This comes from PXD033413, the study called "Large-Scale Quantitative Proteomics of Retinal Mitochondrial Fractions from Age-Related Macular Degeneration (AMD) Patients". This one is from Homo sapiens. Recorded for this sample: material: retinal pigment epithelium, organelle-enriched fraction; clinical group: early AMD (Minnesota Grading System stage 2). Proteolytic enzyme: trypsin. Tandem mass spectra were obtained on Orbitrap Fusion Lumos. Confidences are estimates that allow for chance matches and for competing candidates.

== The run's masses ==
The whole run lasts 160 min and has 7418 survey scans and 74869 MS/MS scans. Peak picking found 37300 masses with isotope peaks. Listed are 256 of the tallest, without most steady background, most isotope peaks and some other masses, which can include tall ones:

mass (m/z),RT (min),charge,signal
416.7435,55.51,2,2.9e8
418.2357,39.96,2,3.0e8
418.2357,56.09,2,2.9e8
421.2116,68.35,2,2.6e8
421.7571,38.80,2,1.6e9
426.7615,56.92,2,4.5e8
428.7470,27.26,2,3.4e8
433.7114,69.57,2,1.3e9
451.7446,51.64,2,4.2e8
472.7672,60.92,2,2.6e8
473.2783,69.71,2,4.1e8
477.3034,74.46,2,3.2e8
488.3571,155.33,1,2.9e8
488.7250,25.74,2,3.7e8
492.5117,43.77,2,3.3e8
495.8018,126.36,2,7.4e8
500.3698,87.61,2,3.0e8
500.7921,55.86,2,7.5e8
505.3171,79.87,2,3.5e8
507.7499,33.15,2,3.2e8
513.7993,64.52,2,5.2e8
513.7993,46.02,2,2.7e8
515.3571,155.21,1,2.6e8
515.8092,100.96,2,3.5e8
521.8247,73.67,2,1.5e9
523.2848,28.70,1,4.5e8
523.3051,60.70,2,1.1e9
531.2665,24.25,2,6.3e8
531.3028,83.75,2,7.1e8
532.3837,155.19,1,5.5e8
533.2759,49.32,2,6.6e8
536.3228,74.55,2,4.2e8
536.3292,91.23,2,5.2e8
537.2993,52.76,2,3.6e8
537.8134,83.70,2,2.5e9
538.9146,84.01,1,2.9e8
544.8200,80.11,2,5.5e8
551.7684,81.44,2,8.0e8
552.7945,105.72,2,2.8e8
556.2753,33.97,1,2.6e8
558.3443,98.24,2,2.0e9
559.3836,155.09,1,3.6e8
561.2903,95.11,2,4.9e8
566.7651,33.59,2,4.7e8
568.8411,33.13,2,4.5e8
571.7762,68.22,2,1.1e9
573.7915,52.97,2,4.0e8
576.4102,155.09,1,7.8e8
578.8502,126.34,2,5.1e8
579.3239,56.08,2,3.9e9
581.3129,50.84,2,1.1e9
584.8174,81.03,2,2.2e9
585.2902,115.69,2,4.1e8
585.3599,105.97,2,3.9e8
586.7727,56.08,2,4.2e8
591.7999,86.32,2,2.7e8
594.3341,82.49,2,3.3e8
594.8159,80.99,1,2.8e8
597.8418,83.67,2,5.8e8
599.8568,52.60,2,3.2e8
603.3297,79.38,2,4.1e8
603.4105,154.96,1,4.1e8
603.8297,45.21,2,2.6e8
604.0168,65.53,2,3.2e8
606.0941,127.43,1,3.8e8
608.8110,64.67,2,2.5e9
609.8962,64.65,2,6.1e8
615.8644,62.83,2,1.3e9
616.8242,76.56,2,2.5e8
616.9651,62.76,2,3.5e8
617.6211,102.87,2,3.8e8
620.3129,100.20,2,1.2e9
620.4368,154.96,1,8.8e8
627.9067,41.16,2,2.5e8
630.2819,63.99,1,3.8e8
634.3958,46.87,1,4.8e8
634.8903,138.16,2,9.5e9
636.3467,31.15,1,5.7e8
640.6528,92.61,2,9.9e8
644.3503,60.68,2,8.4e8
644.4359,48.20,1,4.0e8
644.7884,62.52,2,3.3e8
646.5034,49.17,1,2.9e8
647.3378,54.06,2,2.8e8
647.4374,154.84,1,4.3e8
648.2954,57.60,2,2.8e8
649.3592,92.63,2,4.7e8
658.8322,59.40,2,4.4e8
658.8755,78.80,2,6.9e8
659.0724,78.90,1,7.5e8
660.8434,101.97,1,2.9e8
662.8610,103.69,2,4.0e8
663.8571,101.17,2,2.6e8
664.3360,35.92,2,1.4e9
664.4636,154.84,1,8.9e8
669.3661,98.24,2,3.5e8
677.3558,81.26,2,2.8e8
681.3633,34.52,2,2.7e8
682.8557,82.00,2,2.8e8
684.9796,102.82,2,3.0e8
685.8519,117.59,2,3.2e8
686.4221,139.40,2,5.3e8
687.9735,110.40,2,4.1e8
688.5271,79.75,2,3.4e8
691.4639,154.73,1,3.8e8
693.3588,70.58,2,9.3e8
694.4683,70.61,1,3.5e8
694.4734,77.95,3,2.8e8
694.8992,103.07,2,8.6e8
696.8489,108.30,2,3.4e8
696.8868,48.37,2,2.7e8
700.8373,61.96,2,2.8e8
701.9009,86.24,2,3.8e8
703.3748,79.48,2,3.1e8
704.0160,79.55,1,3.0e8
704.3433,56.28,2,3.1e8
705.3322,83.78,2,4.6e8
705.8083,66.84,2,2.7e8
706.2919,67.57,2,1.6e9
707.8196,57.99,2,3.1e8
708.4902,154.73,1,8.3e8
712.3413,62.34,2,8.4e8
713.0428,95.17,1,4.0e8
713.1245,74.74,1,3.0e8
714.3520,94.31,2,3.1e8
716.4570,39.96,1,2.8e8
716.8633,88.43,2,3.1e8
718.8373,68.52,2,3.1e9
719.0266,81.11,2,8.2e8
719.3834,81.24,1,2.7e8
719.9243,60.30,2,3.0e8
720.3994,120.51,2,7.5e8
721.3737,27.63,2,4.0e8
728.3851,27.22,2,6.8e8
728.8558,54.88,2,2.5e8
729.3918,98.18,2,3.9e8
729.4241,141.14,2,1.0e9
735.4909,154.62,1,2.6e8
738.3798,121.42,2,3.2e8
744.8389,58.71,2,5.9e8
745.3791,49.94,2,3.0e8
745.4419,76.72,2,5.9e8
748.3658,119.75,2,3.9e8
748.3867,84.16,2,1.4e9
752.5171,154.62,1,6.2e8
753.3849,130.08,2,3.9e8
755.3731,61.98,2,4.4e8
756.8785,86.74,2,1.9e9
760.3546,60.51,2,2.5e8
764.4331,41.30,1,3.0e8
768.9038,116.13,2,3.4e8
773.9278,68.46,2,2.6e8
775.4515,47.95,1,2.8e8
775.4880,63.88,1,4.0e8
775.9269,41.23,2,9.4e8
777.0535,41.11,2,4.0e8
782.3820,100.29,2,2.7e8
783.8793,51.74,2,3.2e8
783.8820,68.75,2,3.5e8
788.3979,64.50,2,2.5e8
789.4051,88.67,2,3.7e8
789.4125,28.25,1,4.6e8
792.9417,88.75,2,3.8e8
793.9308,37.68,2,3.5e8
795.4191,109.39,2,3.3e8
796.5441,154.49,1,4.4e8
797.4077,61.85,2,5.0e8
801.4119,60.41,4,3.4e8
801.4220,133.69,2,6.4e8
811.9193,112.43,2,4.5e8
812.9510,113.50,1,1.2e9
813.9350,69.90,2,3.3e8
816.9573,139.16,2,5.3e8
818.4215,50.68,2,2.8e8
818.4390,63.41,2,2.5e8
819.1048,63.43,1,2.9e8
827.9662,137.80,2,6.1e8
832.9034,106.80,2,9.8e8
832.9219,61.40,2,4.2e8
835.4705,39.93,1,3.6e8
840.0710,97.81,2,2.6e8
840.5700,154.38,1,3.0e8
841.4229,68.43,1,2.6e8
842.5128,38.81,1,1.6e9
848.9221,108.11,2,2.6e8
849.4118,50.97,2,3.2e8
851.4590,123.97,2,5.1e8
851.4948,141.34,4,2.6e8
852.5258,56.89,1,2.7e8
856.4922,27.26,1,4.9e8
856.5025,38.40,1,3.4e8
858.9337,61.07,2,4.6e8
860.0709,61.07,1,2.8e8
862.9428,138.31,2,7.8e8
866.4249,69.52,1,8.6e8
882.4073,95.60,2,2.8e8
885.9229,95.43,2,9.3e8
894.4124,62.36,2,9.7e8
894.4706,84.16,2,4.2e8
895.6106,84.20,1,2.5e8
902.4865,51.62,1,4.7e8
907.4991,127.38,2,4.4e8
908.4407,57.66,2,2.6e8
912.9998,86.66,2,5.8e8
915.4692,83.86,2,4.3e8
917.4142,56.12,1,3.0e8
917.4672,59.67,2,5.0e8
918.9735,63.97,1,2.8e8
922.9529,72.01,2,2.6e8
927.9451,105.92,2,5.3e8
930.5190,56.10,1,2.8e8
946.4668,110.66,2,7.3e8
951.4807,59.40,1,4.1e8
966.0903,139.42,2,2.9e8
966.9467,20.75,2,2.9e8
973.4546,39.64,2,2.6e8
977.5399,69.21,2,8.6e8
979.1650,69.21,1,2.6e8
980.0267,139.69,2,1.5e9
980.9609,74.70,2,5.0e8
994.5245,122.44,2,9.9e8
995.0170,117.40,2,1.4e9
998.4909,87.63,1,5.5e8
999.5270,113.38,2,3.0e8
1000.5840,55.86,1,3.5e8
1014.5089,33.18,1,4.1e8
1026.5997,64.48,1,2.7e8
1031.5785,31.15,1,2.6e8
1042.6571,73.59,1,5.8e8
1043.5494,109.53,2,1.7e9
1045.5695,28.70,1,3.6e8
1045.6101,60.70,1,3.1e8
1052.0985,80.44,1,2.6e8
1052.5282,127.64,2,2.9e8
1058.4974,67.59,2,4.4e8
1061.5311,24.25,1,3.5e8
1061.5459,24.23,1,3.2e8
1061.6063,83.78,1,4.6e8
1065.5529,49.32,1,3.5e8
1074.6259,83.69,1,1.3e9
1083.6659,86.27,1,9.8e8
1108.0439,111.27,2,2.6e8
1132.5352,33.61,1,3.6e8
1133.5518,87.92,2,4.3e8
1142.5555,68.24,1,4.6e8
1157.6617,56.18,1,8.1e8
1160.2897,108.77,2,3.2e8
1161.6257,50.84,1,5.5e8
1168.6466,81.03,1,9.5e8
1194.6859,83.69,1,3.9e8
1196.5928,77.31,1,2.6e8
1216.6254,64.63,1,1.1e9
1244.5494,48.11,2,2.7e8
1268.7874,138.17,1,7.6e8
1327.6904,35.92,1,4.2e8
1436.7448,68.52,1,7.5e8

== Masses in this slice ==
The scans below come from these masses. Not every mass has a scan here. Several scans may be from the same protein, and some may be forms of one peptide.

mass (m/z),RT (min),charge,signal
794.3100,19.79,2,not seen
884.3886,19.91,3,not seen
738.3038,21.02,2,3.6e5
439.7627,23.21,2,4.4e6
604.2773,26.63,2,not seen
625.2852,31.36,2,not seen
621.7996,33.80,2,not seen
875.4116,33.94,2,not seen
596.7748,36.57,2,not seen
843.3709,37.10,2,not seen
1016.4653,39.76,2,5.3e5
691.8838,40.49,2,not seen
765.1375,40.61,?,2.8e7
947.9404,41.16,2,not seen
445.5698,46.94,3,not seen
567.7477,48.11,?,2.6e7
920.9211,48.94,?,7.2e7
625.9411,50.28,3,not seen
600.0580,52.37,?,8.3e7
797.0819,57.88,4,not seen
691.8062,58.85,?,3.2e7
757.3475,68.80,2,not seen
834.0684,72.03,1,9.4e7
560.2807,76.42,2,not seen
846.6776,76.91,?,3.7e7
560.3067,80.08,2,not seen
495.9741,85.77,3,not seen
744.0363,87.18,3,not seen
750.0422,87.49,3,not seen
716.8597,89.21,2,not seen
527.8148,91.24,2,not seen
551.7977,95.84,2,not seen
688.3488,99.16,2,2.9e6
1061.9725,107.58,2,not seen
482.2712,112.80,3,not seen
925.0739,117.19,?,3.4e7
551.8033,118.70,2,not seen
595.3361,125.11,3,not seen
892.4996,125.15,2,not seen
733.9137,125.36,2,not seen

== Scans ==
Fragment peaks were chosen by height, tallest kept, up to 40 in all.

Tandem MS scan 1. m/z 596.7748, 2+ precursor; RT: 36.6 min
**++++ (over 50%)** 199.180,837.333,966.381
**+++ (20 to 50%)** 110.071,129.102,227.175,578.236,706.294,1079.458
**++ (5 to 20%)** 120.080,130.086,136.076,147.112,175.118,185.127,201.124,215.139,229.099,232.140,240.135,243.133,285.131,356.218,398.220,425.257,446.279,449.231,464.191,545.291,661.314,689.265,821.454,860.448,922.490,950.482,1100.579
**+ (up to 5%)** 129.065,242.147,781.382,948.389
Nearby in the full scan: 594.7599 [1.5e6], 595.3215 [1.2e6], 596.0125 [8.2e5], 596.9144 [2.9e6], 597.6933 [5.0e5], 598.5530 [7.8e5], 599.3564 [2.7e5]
First choice: ILEMQNCEGR
Certainty: firm
From: Inositol polyphosphate 5-phosphatase K (INPP5K, Q9BT40)
Annotation: 175.118 y1+, 199.180 a2+, 215.139 internal LE-CO, 227.175 b2+, 232.140 y2+, 243.133 internal LE, 356.218 b3+, 464.191 y4+, 578.236 y5+, 689.265 y6-NH3+, 706.294 y6+, 837.333 y7+, 966.381 y8+, 1079.458 y9+

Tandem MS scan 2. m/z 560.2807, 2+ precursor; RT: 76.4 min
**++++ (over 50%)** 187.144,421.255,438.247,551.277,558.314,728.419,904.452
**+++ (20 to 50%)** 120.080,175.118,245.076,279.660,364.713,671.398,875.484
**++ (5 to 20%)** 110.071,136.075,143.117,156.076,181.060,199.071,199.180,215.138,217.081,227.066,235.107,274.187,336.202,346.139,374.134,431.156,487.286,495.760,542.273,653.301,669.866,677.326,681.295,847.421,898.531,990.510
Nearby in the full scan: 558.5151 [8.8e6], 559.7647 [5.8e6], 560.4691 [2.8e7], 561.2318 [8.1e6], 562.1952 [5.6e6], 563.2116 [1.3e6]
First choice: EDFGLHFVR
Certainty: firm
From: Inositol polyphosphate 5-phosphatase K (INPP5K, Q9BT40)
Annotation: 110.071 H immonium, 120.080 F immonium, 175.118 y1+, 217.081 a2+, 227.066 b2-H2O+, 245.076 b2+, 274.187 y2+, 279.660 y4++, 336.202 y5++, 364.713 y6++, 374.134 b3-H2O+, 421.255 y3+, 431.156 b4-H2O+, 438.247 y7++, 495.760 y8++, 551.277 precursor-H2O++, 558.314 y4+, 671.398 y5+, 681.295 b6-H2O+, 728.419 y6+, 875.484 y7+, 990.510 y8+

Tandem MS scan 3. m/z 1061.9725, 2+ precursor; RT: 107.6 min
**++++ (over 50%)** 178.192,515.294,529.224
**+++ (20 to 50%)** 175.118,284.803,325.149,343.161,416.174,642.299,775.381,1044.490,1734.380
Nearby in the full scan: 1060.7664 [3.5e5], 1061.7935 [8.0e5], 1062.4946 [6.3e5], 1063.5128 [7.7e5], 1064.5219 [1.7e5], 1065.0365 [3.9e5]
First choice: (ac)-ATQADLMELDM(ox)AMEPDRK
Certainty: fair
Also possible: (ac)-ATQADLM(ox)ELDMAMEPDRK [speculative]
Same sequence; the site is what is uncertain.
From: Catenin beta-1 (CTNNB1, P35222)
Annotation (top candidate): 325.149 b3-H2O+, 343.161 b3+, 416.174 internal TQAD, 515.294 y4+, 529.224 b5+, 642.299 b6+, 775.381 y6+

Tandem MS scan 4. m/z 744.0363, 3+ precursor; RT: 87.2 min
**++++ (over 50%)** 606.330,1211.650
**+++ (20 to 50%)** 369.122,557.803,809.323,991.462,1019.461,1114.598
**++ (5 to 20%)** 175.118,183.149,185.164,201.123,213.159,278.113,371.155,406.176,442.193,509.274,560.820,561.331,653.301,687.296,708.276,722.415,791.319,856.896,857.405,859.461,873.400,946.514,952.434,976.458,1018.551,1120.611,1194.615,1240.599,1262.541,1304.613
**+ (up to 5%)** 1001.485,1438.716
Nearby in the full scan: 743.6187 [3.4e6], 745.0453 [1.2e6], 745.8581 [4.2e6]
First choice: QPC(cam)AGPDT(-h2o)PIPPASHFSLSLR
Certainty: speculative
Also possible: QPC(cam)AGPD(-h2o)TPIPPASHFSLSLR [speculative]
Same sequence; the site is what is uncertain.
From: Inositol polyphosphate 5-phosphatase K (INPP5K, Q9BT40), if the peptide is right
Annotation (top candidate): 175.118 y1+, 201.123 internal SL, 369.122 b3-NH3+, 509.274 y9++, 557.803 y10++, 606.330 y11++, 708.276 b7-H2O+, 722.415 y6+, 791.319 b8-H2O+, 809.323 b8+, 946.514 y8+, 991.462 a10+, 1019.461 b10+, 1114.598 y10+, 1194.615 y11-NH3+, 1211.650 y11+

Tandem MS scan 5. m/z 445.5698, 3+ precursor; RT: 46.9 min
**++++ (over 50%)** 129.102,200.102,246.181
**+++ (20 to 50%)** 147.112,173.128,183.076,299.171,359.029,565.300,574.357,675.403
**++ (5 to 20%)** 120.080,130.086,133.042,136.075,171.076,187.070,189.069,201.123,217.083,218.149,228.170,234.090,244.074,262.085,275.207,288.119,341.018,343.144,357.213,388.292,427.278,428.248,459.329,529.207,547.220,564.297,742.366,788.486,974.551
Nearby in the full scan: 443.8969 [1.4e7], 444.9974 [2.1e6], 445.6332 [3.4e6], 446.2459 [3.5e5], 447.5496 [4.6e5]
First choice: C(cam)TVGEITDALKK
Certainty: firm
From: Methylmalonyl-CoA mutase, mitochondrial (MMUT, P22033)
Annotation: 129.102 y1-H2O+, 130.086 y1-NH3+, 133.042 a1+, 147.112 y1+, 234.090 a2+, 244.074 b2-H2O+, 262.085 b2+, 275.207 y2+, 288.119 internal TDA, 343.144 b3-H2O+, 388.292 y3+, 428.248 internal DALK, 459.329 y4+, 529.207 b5-H2O+, 547.220 b5+, 574.357 y5+, 675.403 y6+, 788.486 y7+, 974.551 y9+

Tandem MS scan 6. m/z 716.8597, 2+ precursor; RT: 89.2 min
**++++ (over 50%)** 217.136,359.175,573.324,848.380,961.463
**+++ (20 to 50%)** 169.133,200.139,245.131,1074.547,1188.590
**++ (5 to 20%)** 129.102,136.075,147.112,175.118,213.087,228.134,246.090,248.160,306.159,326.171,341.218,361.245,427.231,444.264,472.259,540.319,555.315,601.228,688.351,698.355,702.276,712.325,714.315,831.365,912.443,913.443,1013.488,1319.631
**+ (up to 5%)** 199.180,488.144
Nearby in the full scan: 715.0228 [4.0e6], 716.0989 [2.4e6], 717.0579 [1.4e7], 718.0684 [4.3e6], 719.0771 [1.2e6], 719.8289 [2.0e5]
First choice: IMNLIC(cam)DPDLTK
Certainty: firm
From: Retinol dehydrogenase 5 (RDH5, Q92781)
Annotation: 129.102 y1-H2O+, 147.112 y1+, 200.139 internal NL-CO, 213.087 internal DP, 217.136 a2+, 228.134 internal NL, 245.131 b2+, 246.090 internal MN, 248.160 y2+, 326.171 internal PDL, 341.218 internal NLI, 359.175 b3+, 361.245 y3+, 444.264 a4+, 472.259 b4+, 488.144 internal C(cam)DPD, 555.315 y5-H2O+, 573.324 y5+, 688.351 y6+, 848.380 y7+, 961.463 y8+, 1074.547 y9+, 1188.590 y10+, 1319.631 y11+

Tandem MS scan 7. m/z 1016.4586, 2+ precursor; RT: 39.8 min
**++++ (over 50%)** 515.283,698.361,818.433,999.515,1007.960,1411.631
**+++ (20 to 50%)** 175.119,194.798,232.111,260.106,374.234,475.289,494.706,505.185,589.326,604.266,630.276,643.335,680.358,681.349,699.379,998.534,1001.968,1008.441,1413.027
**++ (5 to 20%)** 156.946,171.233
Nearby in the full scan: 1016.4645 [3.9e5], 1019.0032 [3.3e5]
First choice: C(cam)VMNVPSLC(cam)GTDHTERR
Certainty: good
From: Protein kinase C beta type (PRKCB, P05771)
Annotation: 175.119 y1+, 232.111 a2+, 260.106 b2+, 505.185 b4+, 604.266 b5+, 680.358 y5-H2O+, 681.349 y5-NH3+, 698.361 y5+, 1007.960 precursor-NH3++, 1411.631 y12-NH3+

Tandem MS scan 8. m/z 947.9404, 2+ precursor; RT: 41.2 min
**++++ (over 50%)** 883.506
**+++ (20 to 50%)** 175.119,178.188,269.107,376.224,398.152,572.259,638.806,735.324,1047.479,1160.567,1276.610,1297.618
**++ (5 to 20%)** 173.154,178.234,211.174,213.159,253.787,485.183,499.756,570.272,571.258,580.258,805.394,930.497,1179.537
First choice: MHESLHLFNSIC(cam)NHR
Certainty: firm
From: Guanine nucleotide-binding protein G(t) subunit alpha-1 (GNAT1, P11488)
Annotation: 175.119 y1+, 269.107 b2+, 398.152 b3+, 485.183 b4+, 580.258 b5-H2O+, 735.324 b6+, 1047.479 y8+, 1160.567 y9+, 1179.537 b10-NH3+, 1297.618 y10+

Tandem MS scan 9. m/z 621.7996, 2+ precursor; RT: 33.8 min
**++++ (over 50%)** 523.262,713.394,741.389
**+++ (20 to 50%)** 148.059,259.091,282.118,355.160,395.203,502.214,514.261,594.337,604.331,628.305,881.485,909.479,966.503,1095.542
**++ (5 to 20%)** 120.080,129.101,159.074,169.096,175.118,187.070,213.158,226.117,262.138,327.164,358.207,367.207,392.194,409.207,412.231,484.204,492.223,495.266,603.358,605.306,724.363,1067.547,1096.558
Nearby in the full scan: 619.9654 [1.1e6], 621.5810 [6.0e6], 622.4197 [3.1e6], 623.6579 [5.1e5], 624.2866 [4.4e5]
First choice: RIEDNLPAGEE
Certainty: firm
From: Trafficking protein particle complex subunit 3 (TRAPPC3, O43617)
Annotation: 148.059 y1+, 159.074 internal GE-CO, 169.096 internal PA, 187.070 internal GE, 226.117 internal PAG, 259.091 y2-H2O+, 355.160 internal PAGE, 484.204 y5-H2O+, 502.214 y5+, 514.261 b4+, 628.305 b5+, 713.394 a6+, 724.363 b6-NH3+, 741.389 b6+, 881.485 a8+, 909.479 b8+, 966.503 b9+, 1067.547 a10+, 1095.542 b10+

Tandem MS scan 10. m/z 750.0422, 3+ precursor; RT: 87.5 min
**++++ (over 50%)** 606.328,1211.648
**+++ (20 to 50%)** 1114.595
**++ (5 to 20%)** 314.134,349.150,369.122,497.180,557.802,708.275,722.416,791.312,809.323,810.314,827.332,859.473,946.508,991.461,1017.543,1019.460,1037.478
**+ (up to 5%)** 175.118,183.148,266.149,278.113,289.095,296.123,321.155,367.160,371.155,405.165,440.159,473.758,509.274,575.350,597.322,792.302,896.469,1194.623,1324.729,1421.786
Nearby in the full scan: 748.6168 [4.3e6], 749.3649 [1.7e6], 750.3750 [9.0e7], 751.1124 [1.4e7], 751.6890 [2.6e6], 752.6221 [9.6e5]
First choice: QPC(cam)AGPDTPIPPASHFSLSLR
Certainty: firm
From: Inositol polyphosphate 5-phosphatase K (INPP5K, Q9BT40)
Annotation: 175.118 y1+, 266.149 internal PPA, 289.095 internal C(cam)AG, 296.123 internal PDT-H2O, 314.134 internal PDT, 369.122 b3-NH3+, 371.155 internal GPDT, 440.159 b4-NH3+, 473.758 y8++, 497.180 b5-NH3+, 509.274 y9++, 557.802 y10++, 575.350 y5+, 597.322 y11-H2O++, 606.328 y11++, 708.275 b7-H2O+, 722.416 y6+, 809.323 b8-H2O+, 827.332 b8+, 859.473 y7+, 896.469 y17++, 946.508 y8+, 1017.543 y9+, 1019.460 b10-H2O+, 1114.595 y10+, 1194.623 y11-NH3+, 1211.648 y11+, 1324.729 y12+, 1421.786 y13+

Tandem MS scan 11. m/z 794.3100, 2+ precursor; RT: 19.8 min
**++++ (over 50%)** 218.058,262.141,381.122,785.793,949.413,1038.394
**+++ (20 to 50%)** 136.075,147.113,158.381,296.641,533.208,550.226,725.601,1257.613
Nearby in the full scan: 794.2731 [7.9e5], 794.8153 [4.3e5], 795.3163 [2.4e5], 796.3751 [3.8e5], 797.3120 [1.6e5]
First choice: C(cam)GYEEARGDQC(cam)DK
Certainty: firm
From: Methionine--tRNA ligase, cytoplasmic (MARS1, P56192)
Annotation: 136.075 Y immonium, 147.113 y1+, 218.058 b2+, 262.141 y2+, 381.122 b3+, 533.208 y4-NH3+, 550.226 y4+, 785.793 precursor-NH3++, 949.413 y8+, 1038.394 b9+

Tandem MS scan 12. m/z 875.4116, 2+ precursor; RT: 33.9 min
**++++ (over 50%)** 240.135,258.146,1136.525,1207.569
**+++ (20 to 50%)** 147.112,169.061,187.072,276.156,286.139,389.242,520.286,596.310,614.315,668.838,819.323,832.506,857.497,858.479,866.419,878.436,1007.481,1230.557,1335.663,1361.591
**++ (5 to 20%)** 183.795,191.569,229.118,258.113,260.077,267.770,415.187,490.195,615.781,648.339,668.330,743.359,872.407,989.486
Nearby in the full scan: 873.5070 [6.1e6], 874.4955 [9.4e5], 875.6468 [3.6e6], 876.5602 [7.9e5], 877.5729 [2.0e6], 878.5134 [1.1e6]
First choice: EGVEKAEETEQMIEK
Certainty: firm
From: Synaptic vesicle membrane protein VAT-1 homolog-like (VAT1L, Q9HCJ6)
Annotation: 147.112 y1+, 169.061 b2-H2O+, 187.072 b2+, 229.118 internal VE, 258.146 a3+, 276.156 y2+, 286.139 b3+, 389.242 y3+, 415.187 b4+, 520.286 y4+, 596.310 b6-H2O+, 614.315 b6+, 615.781 b11++, 648.339 y5+, 668.330 y11++, 668.838 y11++ isotope, 743.359 b7+, 866.419 precursor-H2O++, 872.407 b8+, 878.436 y7+, 989.486 y8-H2O+, 1007.481 y8+, 1136.525 y9+, 1207.569 y10+, 1230.557 b11+, 1335.663 y11+, 1361.591 b12+

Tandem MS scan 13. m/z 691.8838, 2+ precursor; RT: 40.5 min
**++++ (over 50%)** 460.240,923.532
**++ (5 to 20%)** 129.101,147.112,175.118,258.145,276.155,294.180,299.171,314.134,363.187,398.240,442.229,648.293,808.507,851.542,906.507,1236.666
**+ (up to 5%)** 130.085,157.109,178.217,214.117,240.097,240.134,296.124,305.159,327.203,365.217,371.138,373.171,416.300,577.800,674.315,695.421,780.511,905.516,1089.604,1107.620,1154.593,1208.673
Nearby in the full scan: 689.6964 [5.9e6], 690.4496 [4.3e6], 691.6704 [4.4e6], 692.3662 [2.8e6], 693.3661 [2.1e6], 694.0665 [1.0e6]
First choice: (pyro)-QKGVGLKTQPSEK
Certainty: tentative
Also possible: (pyro)-QKGVGLKTQPESK [speculative]
The peaks leave doubt about the order of one residue pair.
Annotation (top candidate): 129.101 y1-H2O+, 130.085 y1-NH3+, 147.112 y1+, 214.117 internal GVG, 240.134 b2+, 258.145 y2-H2O+, 276.155 y2+, 296.124 internal PSE-H2O, 314.134 internal PSE, 327.203 internal GVGL, 363.187 y3+, 398.240 b8++, 442.229 y4-H2O+, 460.240 y4+, 905.516 b9-H2O+, 906.507 b9-NH3+, 923.532 b9+, 1089.604 b11-H2O+, 1107.620 b11+, 1236.666 b12+

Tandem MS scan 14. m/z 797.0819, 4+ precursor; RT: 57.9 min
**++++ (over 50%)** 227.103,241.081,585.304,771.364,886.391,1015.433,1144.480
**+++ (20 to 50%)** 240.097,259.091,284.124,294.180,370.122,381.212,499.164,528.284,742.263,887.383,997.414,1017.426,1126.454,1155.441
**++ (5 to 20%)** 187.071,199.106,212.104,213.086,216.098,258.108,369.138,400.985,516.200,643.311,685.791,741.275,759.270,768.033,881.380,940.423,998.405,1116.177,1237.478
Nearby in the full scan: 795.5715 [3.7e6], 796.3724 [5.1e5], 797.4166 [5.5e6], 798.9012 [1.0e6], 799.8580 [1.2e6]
First choice: QEEEQDLDGEKGPSSEGPEEEDGEGFSFK
Certainty: good
From: Matrix-remodeling-associated protein 7 (MXRA7, P84157)
Annotation: 187.071 internal GE, 199.106 internal PE-CO, 227.103 internal PE, 240.097 b2-H2O+, 241.081 b2-NH3+, 258.108 b2+, 259.091 internal EE, 284.124 internal EGP, 294.180 y2+, 369.138 b3-H2O+, 370.122 b3-NH3+, 381.212 y3+, 499.164 b4-NH3+, 516.200 b4+, 528.284 y4+, 585.304 y5+, 685.791 y12++, 741.275 b6-H2O+, 742.263 b6-NH3+, 759.270 b6+, 771.364 y7+, 886.391 y8+, 997.414 y9-H2O+, 998.405 y9-NH3+, 1015.433 y9+, 1126.454 y10-H2O+, 1144.480 y10+, 1155.441 b10-H2O+

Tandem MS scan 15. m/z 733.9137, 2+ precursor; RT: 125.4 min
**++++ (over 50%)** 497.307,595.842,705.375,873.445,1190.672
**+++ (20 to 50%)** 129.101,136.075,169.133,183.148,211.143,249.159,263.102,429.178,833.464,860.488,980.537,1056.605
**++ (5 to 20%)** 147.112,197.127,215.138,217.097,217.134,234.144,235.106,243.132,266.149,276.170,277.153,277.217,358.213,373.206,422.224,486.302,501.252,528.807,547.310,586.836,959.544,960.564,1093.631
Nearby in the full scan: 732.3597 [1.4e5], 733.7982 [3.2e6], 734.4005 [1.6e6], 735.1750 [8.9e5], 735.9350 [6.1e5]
First choice: YLPLFKPSVSTSK
Certainty: firm
From: Electrogenic aspartate/glutamate antiporter SLC25A13, mitochondrial (SLC25A13, Q9UJS0)
Annotation: 129.101 y1-H2O+, 136.075 Y immonium, 147.112 y1+, 183.148 internal LP-CO, 211.143 internal LP, 234.144 y2+, 249.159 a2+, 276.170 internal FK, 277.153 b2+, 358.213 internal PLF, 422.224 y4+, 547.310 y10++, 586.836 y11-H2O++, 595.842 y11++, 705.375 y7+, 833.464 y8+, 980.537 y9+, 1093.631 y10+, 1190.672 y11+

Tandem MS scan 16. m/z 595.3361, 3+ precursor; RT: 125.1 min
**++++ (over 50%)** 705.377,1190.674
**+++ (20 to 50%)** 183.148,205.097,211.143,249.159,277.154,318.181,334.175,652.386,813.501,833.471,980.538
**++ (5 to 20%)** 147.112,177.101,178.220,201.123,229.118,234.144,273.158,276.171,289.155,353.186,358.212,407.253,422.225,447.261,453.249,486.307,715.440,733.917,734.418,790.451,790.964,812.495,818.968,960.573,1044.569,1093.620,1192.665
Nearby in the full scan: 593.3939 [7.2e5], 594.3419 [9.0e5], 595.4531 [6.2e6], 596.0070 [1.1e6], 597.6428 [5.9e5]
Against scan 15, the neutral mass is about 317.17 Da heavier. Recurring here: that scan's y1+, y2+, y4+, y7+, y8+, y9+, y10+ and y11+.
First choice: FGLYLPLFKPSVSTSK
Certainty: firm
From: Electrogenic aspartate/glutamate antiporter SLC25A13, mitochondrial (SLC25A13, Q9UJS0)
Annotation: 147.112 y1+, 177.101 a2+, 183.148 internal LP-CO, 205.097 b2+, 211.143 internal LP, 234.144 y2+, 249.159 internal LY-CO, 276.171 internal FK, 277.154 internal LY, 318.181 b3+, 334.175 internal GLY, 358.212 internal PLF, 422.225 y4+, 447.261 internal GLYL, 486.307 internal PLFK, 652.386 y12++, 705.377 y7+, 733.917 y13++, 734.418 y13++ isotope, 790.451 y14++, 818.968 y15++, 833.471 y8+, 980.538 y9+, 1093.620 y10+, 1190.674 y11+

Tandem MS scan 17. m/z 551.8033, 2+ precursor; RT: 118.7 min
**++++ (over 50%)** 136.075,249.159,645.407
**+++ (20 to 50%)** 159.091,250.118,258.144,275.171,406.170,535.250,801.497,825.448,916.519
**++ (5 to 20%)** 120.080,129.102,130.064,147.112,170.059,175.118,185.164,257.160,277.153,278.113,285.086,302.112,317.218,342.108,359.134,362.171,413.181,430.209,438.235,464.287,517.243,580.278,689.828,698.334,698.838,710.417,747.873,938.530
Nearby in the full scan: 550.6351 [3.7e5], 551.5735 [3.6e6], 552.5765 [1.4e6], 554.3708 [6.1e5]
First choice: WDGVPFILR
Certainty: firm
From: Glucose-6-phosphate 1-dehydrogenase (G6PD, P11413)
Annotation: 120.080 F immonium, 159.091 W immonium, 175.118 y1+, 302.112 b2+, 359.134 b3+, 645.407 y5+, 801.497 y7+, 916.519 y8+
Probably mixed in: YLDFVFAVK/2 at m/z 551.30, with 147.112 y1+, 277.153 b2+, 317.218 y3+, 464.287 y4+, 710.417 y6+, 825.448 y7+, 938.530 y8+

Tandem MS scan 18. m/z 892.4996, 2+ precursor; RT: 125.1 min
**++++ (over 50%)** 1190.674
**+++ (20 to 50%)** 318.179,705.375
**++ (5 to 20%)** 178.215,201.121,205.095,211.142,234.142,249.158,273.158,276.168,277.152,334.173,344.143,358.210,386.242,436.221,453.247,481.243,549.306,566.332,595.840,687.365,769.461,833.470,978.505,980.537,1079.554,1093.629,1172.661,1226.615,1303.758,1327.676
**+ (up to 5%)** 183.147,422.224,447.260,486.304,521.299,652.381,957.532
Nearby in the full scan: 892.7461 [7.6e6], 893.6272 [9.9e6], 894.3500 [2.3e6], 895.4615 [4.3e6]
Same neutral mass as scan 16, in a different charge state and at about the same time. The peaks in common include that scan's y2+, y4+, y7+, y8+, y9+, y10+, y11+ and y12++.
First choice: FGLYLPLFKPSVSTSK
Certainty: firm
From: Electrogenic aspartate/glutamate antiporter SLC25A13, mitochondrial (SLC25A13, Q9UJS0)
Annotation: 183.147 internal LP-CO, 205.095 b2+, 211.142 internal LP, 234.142 y2+, 249.158 internal LY-CO, 276.168 internal FK, 277.152 internal LY, 318.179 b3+, 334.173 internal GLY, 358.210 internal PLF, 422.224 y4+, 447.260 internal GLYL, 453.247 a4+, 481.243 b4+, 486.304 internal PLFK, 595.840 y11++, 652.381 y12++, 687.365 y7-H2O+, 705.375 y7+, 833.470 y8+, 980.537 y9+, 1093.629 y10+, 1172.661 y11-H2O+, 1190.674 y11+, 1303.758 y12+

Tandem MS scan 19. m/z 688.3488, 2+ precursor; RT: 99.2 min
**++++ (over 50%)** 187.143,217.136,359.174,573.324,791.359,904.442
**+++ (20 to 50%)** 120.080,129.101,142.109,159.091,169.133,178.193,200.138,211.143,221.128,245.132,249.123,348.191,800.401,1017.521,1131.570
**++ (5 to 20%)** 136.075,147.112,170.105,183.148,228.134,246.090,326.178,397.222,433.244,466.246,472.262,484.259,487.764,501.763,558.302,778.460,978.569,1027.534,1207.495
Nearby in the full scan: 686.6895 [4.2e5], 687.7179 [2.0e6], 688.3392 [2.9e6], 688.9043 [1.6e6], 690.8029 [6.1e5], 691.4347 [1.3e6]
Against scan 6, this peptide measures about 57.02 Da lighter. Recurring here: scan 6's b2+, b3+, b4+, y1+ and y5+. Moved by the same mass: that scan's y7+ to 791.359, y8+ to 904.442, y9+ to 1017.521, y10+ to 1131.570.
First choice: IMNLICDPDLTK
Certainty: firm
From: Retinol dehydrogenase 5 (RDH5, Q92781)
Annotation: 129.101 y1-H2O+, 147.112 y1+, 200.138 internal NL-CO, 217.136 a2+, 228.134 internal NL, 245.132 b2+, 246.090 internal MN, 359.174 b3+, 472.262 b4+, 573.324 y5+, 791.359 y7+, 904.442 y8+, 1017.521 y9+, 1131.570 y10+

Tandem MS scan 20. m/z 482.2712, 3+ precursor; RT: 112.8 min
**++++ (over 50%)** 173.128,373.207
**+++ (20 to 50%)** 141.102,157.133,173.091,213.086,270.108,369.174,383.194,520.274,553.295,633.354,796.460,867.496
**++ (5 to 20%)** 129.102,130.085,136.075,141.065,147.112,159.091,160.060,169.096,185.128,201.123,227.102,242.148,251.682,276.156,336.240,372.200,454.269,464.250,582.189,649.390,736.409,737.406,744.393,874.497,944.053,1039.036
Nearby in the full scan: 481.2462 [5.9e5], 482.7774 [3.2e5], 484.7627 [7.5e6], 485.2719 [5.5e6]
First choice: ALGTEVIQLFPEK
Certainty: firm
From: Apoptosis-inducing factor 1, mitochondrial (AIFM1, O95831)
Annotation: 129.102 y1-H2O+, 130.085 y1-NH3+, 147.112 y1+, 157.133 a2+, 185.128 b2+, 242.148 b3+, 276.156 y2+, 373.207 y3+, 520.274 y4+, 553.295 b6-H2O+, 633.354 y5+, 744.393 y6-NH3+, 874.497 y7+

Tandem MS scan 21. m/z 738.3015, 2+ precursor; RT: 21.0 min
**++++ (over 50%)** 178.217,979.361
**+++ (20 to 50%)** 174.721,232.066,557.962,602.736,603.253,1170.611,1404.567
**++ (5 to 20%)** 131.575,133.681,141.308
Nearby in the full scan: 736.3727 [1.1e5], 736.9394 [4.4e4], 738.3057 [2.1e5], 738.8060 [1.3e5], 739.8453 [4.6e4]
First choice: AEAPQGC(cam)SC(cam)ENPR
Certainty: good
From: Kelch domain-containing protein 7A (KLHDC7A, Q5VTJ3)
Annotation: 602.736 y10++, 979.361 y8+, 1404.567 y12+

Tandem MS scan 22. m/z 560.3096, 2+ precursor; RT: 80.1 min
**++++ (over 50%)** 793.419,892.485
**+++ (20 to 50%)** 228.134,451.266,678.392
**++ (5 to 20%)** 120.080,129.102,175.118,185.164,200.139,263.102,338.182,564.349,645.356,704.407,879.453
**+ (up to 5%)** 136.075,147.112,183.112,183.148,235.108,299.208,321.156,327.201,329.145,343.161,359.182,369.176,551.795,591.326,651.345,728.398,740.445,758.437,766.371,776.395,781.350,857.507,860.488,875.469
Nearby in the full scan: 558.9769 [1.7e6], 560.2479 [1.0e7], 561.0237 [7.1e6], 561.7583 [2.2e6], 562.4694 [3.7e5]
First choice: GGIVDNILYR
Certainty: firm
From: Cytochrome c oxidase subunit 7A1, mitochondrial (COX7A1, P24310)
Annotation: 136.075 Y immonium, 175.118 y1+, 200.139 a3+, 228.134 b3+, 299.208 a4+, 321.156 y2-NH3+, 327.201 b4+, 329.145 internal VDN, 338.182 y2+, 343.161 internal DNI, 451.266 y3+, 551.795 precursor-NH3++, 564.349 y4+, 651.345 b7-H2O+, 678.392 y5+, 776.395 y6-NH3+, 793.419 y6+, 892.485 y7+

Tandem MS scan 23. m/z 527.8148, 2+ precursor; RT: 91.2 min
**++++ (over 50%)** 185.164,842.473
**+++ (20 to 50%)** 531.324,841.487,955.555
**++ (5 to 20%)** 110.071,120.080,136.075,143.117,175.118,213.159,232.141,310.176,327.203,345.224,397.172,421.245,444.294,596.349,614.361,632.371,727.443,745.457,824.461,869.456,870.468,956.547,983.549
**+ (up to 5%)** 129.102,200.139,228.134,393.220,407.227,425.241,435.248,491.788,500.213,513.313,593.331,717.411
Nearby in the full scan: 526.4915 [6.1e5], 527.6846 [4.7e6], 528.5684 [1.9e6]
First choice: VIN(-nh3)ITSVLGR
Certainty: fair
From: Retinol dehydrogenase 5 (RDH5, Q92781), if the peptide is right
Annotation: 175.118 y1+, 185.164 a2+, 213.159 b2+, 232.141 y2+, 310.176 b3+, 345.224 y3+, 425.241 internal IN(-nh3)IT, 444.294 y4+, 513.313 y5-H2O+, 531.324 y5+, 593.331 b6-H2O+, 614.361 y6-H2O+, 632.371 y6+, 727.443 y7-H2O+, 745.457 y7+, 824.461 y8-H2O+, 842.473 y8+, 955.555 y9+

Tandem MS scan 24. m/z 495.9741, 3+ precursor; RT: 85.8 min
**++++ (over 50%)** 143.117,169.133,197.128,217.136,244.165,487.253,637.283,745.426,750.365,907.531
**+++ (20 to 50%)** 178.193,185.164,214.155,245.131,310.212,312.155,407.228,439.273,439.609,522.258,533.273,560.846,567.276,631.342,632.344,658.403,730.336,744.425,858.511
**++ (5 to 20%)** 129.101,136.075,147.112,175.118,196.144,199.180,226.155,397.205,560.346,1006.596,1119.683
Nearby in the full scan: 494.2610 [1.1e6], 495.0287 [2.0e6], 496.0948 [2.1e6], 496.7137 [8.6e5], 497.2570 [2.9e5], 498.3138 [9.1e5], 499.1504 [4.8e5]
First choice: GIPVLVGLLDHPKK
Certainty: fair
Also possible: GIPVLVGLLDHKPK [speculative]
The peaks leave doubt about the order of one residue pair.
From: Catenin delta-1 (CTNND1, O60716), if the peptide is right
Annotation (top candidate): 129.101 y1-H2O+, 143.117 a2+, 147.112 y1+, 439.273 y12+++, 439.609 y12+++ isotope, 560.346 y10++, 560.846 y10++ isotope, 658.403 y12++, 907.531 y8+, 1006.596 y9+, 1119.683 y10+

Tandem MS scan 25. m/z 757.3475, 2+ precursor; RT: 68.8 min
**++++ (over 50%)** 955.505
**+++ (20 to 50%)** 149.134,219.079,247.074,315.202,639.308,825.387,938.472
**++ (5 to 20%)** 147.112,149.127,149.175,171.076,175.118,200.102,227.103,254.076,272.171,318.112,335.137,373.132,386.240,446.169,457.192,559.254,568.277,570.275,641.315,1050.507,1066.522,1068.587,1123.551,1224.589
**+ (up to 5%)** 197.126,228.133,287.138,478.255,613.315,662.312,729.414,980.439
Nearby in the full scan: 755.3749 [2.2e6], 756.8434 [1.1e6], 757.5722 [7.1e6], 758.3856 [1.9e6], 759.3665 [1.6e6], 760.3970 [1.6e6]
First choice: DSSTGQLWAYTER
Certainty: firm
From: Vacuolar protein sorting-associated protein 18 homolog (VPS18, Q9P253)
Annotation: 175.118 y1+, 287.138 y2-NH3+, 373.132 b4-H2O+, 568.277 y4+, 639.308 y5+, 825.387 y6+, 938.472 y7+, 1066.522 y8+, 1123.551 y9+, 1224.589 y10+
Probably mixed in: DMAQLPETEIAPAK/2 at m/z 757.38, with 147.112 y1+, 247.074 b2+, 315.202 y3+, 318.112 b3+, 386.240 y4+, 446.169 b4+, 559.254 b5+, 729.414 y7+, 955.505 y9+, 1068.587 y10+

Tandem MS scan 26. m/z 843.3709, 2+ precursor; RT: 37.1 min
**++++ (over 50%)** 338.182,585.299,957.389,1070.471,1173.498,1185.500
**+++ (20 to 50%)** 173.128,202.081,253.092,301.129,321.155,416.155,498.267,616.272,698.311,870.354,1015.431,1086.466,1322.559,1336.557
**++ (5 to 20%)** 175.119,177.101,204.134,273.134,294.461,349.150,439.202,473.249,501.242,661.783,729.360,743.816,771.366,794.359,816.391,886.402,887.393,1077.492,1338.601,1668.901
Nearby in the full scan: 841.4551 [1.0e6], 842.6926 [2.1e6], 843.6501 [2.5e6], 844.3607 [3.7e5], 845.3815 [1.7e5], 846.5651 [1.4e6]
First choice: SLYHDISGDTSGDYR
Certainty: firm
From: Annexin A11 (ANXA11, P50995)
Annotation: 173.128 a2+, 175.119 y1+, 253.092 internal HD, 273.134 internal YH-CO, 301.129 internal YH, 321.155 y2-NH3+, 338.182 y2+, 416.155 internal YHD, 473.249 a4+, 501.242 b4+, 616.272 b5+, 661.783 y12++, 698.311 y6+, 729.360 b6+, 816.391 b7+, 870.354 y8+, 957.389 y9+, 1070.471 y10+, 1185.500 y11+, 1322.559 y12+
Probably mixed in: SGGFYSAEDADSPPER/2 at m/z 842.86, with 202.081 b3+, 349.150 b4+, 498.267 y4+, 585.299 y5+, 771.366 y7+, 1015.431 y9+, 1086.466 y10+, 1173.498 y11+, 1336.557 y12+

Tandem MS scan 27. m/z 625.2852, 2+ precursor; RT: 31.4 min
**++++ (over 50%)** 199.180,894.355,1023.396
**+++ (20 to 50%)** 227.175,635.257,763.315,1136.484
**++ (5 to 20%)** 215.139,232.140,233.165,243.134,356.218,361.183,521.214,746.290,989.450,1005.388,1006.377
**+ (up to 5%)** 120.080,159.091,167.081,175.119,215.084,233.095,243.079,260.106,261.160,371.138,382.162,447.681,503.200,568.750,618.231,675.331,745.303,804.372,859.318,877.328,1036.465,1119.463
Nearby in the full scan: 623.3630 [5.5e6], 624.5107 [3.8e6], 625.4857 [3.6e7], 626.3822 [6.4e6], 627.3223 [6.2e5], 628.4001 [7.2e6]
Compared with scan 1, the neutral mass is about 57.02 Da heavier. The peaks in common include scan 1's b2+, b3+, y1+ and y2+. Moved by the same mass: scan 1's y4+ to 521.214, y5+ to 635.257, y6+ to 763.315, y7+ to 894.355, y8+ to 1023.396.
First choice: ILEMQNC(cam)EGR
Certainty: firm
From: Inositol polyphosphate 5-phosphatase K (INPP5K, Q9BT40)
Annotation: 175.119 y1+, 199.180 a2+, 215.139 internal LE-CO, 227.175 b2+, 232.140 y2+, 243.134 internal LE, 260.106 internal MQ, 356.218 b3+, 361.183 y3+, 382.162 y6++, 447.681 y7++, 503.200 y4-H2O+, 521.214 y4+, 568.750 y9++, 618.231 y5-NH3+, 635.257 y5+, 745.303 y6-H2O+, 746.290 y6-NH3+, 763.315 y6+, 877.328 y7-NH3+, 894.355 y7+, 1005.388 y8-H2O+, 1006.377 y8-NH3+, 1023.396 y8+, 1119.463 y9-NH3+, 1136.484 y9+

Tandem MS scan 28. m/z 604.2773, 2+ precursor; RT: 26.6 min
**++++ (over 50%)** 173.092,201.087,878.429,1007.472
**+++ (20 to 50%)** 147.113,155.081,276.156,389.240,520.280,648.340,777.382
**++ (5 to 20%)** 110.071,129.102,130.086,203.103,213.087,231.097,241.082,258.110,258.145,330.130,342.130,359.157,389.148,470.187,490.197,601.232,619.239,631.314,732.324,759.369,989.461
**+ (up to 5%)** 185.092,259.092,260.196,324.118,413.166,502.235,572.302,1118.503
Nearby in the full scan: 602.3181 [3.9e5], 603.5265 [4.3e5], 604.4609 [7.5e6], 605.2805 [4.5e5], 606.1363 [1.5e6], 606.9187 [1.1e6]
Compared with scan 12, the neutral mass is about 542.27 Da lighter. The peaks in common include that scan's y1+, y2+, y3+, y4+, y5+, y7+ and y8+. Shifted by that mass: that scan's b7+ to 201.087 (b2+ here), b8+ to 330.130 (b3+ here).
First choice: AEETEQMIEK
Certainty: firm
From: Synaptic vesicle membrane protein VAT-1 homolog-like (VAT1L, Q9HCJ6)
Annotation: 129.102 y1-H2O+, 130.086 y1-NH3+, 147.113 y1+, 173.092 a2+, 201.087 b2+, 203.103 internal ET-CO, 213.087 internal ET-H2O, 231.097 internal ET, 241.082 internal EE-H2O, 258.110 internal EQ, 258.145 y2-H2O+, 259.092 internal EE, 276.156 y2+, 330.130 b3+, 359.157 internal TEQ, 389.148 internal EQM, 389.240 y3+, 413.166 b4-H2O+, 490.197 internal TEQM, 502.235 internal EQMI, 520.280 y4+, 631.314 y5-NH3+, 648.340 y5+, 759.369 y6-H2O+, 777.382 y6+, 878.429 y7+, 989.461 y8-H2O+, 1007.472 y8+, 1118.503 y9-H2O+

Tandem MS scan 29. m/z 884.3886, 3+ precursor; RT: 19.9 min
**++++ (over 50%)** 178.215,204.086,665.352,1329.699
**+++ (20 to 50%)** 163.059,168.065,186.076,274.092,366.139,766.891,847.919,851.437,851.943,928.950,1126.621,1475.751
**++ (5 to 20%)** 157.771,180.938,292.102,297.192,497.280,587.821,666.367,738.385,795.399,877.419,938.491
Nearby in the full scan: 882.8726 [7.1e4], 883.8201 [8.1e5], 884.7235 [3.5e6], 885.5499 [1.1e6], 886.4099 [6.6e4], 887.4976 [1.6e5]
First choice: unassigned

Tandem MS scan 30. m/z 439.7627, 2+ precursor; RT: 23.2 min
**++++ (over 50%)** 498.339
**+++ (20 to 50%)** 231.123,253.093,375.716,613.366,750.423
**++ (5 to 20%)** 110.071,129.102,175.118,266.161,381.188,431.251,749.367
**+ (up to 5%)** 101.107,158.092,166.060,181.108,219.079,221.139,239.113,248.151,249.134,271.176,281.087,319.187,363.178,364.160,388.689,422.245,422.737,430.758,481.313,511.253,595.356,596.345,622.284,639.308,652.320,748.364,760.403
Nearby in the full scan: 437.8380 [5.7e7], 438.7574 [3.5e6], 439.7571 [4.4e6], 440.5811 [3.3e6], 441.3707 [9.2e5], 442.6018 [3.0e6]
First choice: KHDPLLR
Certainty: firm
From: Inositol polyphosphate 5-phosphatase K (INPP5K, Q9BT40)
Annotation: 101.107 a1+, 110.071 H immonium, 158.092 y1-NH3+, 175.118 y1+, 248.151 b2-H2O+, 249.134 b2-NH3+, 253.093 internal HD, 266.161 b2+, 271.176 y2-NH3+, 363.178 b3-H2O+, 364.160 b3-NH3+, 375.716 y6++, 381.188 b3+, 430.758 precursor-H2O++, 431.251 precursor-NH3++, 481.313 y4-NH3+, 498.339 y4+, 595.356 y5-H2O+, 596.345 y5-NH3+, 613.366 y5+, 750.423 y6+

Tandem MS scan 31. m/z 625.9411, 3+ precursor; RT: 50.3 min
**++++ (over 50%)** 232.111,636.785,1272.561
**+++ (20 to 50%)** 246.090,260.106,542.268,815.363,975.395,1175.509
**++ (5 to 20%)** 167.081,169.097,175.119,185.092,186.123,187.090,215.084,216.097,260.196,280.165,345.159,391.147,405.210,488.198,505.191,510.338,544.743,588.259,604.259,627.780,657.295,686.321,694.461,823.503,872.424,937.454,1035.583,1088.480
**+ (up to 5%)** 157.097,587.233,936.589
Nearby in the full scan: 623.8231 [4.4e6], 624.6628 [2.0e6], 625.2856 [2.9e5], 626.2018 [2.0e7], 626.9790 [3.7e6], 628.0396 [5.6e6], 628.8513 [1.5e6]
Relative to scan 7, the neutral mass is about 156.10 Da lighter. Shared peaks include scan 7's b2+, b4+, b5+ and y1+. Shifted by that mass: that scan's y5+ to 542.268 (y4+ here).
First choice: C(cam)VMNVPSLC(cam)GTDHTER
Certainty: firm
From: Protein kinase C beta type (PRKCB, P05771)
Annotation: 157.097 internal PS-CO, 167.081 internal PS-H2O, 175.119 y1+, 185.092 internal PS, 232.111 a2+, 246.090 internal MN, 260.106 b2+, 345.159 internal VMN, 391.147 b3+, 405.210 y3+, 488.198 y8++, 505.191 b4+, 542.268 y4+, 544.743 y9++, 587.233 b5-NH3+, 588.259 y10++, 604.259 b5+, 627.780 y11-H2O++, 636.785 y11++, 657.295 y5+, 686.321 y12++, 815.363 y7+, 975.395 y8+, 1088.480 y9+, 1175.509 y10+, 1272.561 y11+
Probably mixed in: GSGNLEAIHIIK/2 at m/z 626.35, with 260.196 y2+, 510.338 y4+, 694.461 y6+, 823.503 y7+, 936.589 y8+

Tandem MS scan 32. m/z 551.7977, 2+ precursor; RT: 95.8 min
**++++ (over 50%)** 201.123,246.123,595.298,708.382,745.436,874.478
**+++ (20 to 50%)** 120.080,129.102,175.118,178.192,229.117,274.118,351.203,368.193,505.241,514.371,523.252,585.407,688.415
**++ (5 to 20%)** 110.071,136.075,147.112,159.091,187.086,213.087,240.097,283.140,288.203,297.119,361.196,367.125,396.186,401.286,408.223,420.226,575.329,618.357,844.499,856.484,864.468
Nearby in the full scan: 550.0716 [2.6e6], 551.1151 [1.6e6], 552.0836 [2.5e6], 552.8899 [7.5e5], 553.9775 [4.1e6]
First choice: DLEC(cam)ALLLR
Certainty: firm
From: Serine/threonine-protein kinase TAO2 (TAOK2, Q9UL54)
Annotation: 175.118 y1+, 201.123 a2+, 229.117 b2+, 288.203 y2+, 401.286 y3+, 514.371 y4+, 585.407 y5+, 745.436 y6+, 874.478 y7+

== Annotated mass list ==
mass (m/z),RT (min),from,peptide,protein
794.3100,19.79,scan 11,C(cam)GYEEARGDQC(cam)DK,MARS1
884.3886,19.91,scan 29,no label,-
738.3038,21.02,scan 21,AEAPQGC(cam)SC(cam)ENPR,KLHDC7A
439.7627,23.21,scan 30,KHDPLLR,INPP5K
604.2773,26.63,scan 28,AEETEQMIEK,VAT1L
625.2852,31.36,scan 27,ILEMQNC(cam)EGR,INPP5K
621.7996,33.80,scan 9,RIEDNLPAGEE,TRAPPC3
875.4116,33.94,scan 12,EGVEKAEETEQMIEK,VAT1L
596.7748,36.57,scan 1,ILEMQNCEGR,INPP5K
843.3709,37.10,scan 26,SLYHDISGDTSGDYR,ANXA11
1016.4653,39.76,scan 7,C(cam)VMNVPSLC(cam)GTDHTERR,PRKCB
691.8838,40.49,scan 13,(pyro)-QKGVGLKTQPSEK (only a guess),-
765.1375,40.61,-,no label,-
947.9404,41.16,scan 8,MHESLHLFNSIC(cam)NHR,GNAT1
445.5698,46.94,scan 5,C(cam)TVGEITDALKK,MMUT
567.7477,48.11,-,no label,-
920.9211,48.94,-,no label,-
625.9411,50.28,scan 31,C(cam)VMNVPSLC(cam)GTDHTER,PRKCB
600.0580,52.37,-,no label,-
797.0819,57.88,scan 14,QEEEQDLDGEKGPSSEGPEEEDGEGFSFK,MXRA7
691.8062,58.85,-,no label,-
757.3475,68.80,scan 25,DSSTGQLWAYTER,VPS18
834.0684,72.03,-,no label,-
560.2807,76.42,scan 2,EDFGLHFVR,INPP5K
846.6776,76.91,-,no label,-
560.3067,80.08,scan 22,GGIVDNILYR,COX7A1
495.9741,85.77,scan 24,GIPVLVGLLDHPKK (uncertain),"CTNND1, if the peptide is right"
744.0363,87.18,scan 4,QPC(cam)AGPDT(-h2o)PIPPASHFSLSLR (only a guess),"INPP5K, if the peptide is right"
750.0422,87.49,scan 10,QPC(cam)AGPDTPIPPASHFSLSLR,INPP5K
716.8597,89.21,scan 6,IMNLIC(cam)DPDLTK,RDH5
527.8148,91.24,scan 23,VIN(-nh3)ITSVLGR (uncertain),"RDH5, if the peptide is right"
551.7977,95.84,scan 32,DLEC(cam)ALLLR,TAOK2
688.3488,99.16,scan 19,IMNLICDPDLTK,RDH5
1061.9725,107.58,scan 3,(ac)-ATQADLMELDM(ox)AMEPDRK (site uncertain),CTNNB1
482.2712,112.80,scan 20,ALGTEVIQLFPEK,AIFM1
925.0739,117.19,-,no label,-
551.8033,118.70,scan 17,WDGVPFILR,G6PD
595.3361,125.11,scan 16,FGLYLPLFKPSVSTSK,SLC25A13
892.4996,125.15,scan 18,FGLYLPLFKPSVSTSK,SLC25A13
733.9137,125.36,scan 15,YLPLFKPSVSTSK,SLC25A13

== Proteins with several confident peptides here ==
- Scans 1, 2, 10, 27 and 30: 4 peptides of Inositol polyphosphate 5-phosphatase K (INPP5K, Q9BT40). These scans cover residues 167-176, 198-206, 228-234 and 278-298 of its 448 residues. Scan 4 may belong here too.
- Scans 7 and 31: 2 peptides of Protein kinase C beta type (PRKCB, P05771). These scans cover residues 143-159 of its 671 residues.
- Scans 12 and 28: 2 peptides of Synaptic vesicle membrane protein VAT-1 homolog-like (VAT1L, Q9HCJ6). These scans cover residues 4-18 of its 419 residues.
- Scans 15, 16 and 18: 2 peptides of Electrogenic aspartate/glutamate antiporter SLC25A13, mitochondrial (SLC25A13, Q9UJS0). These scans cover residues 654-669 of its 675 residues.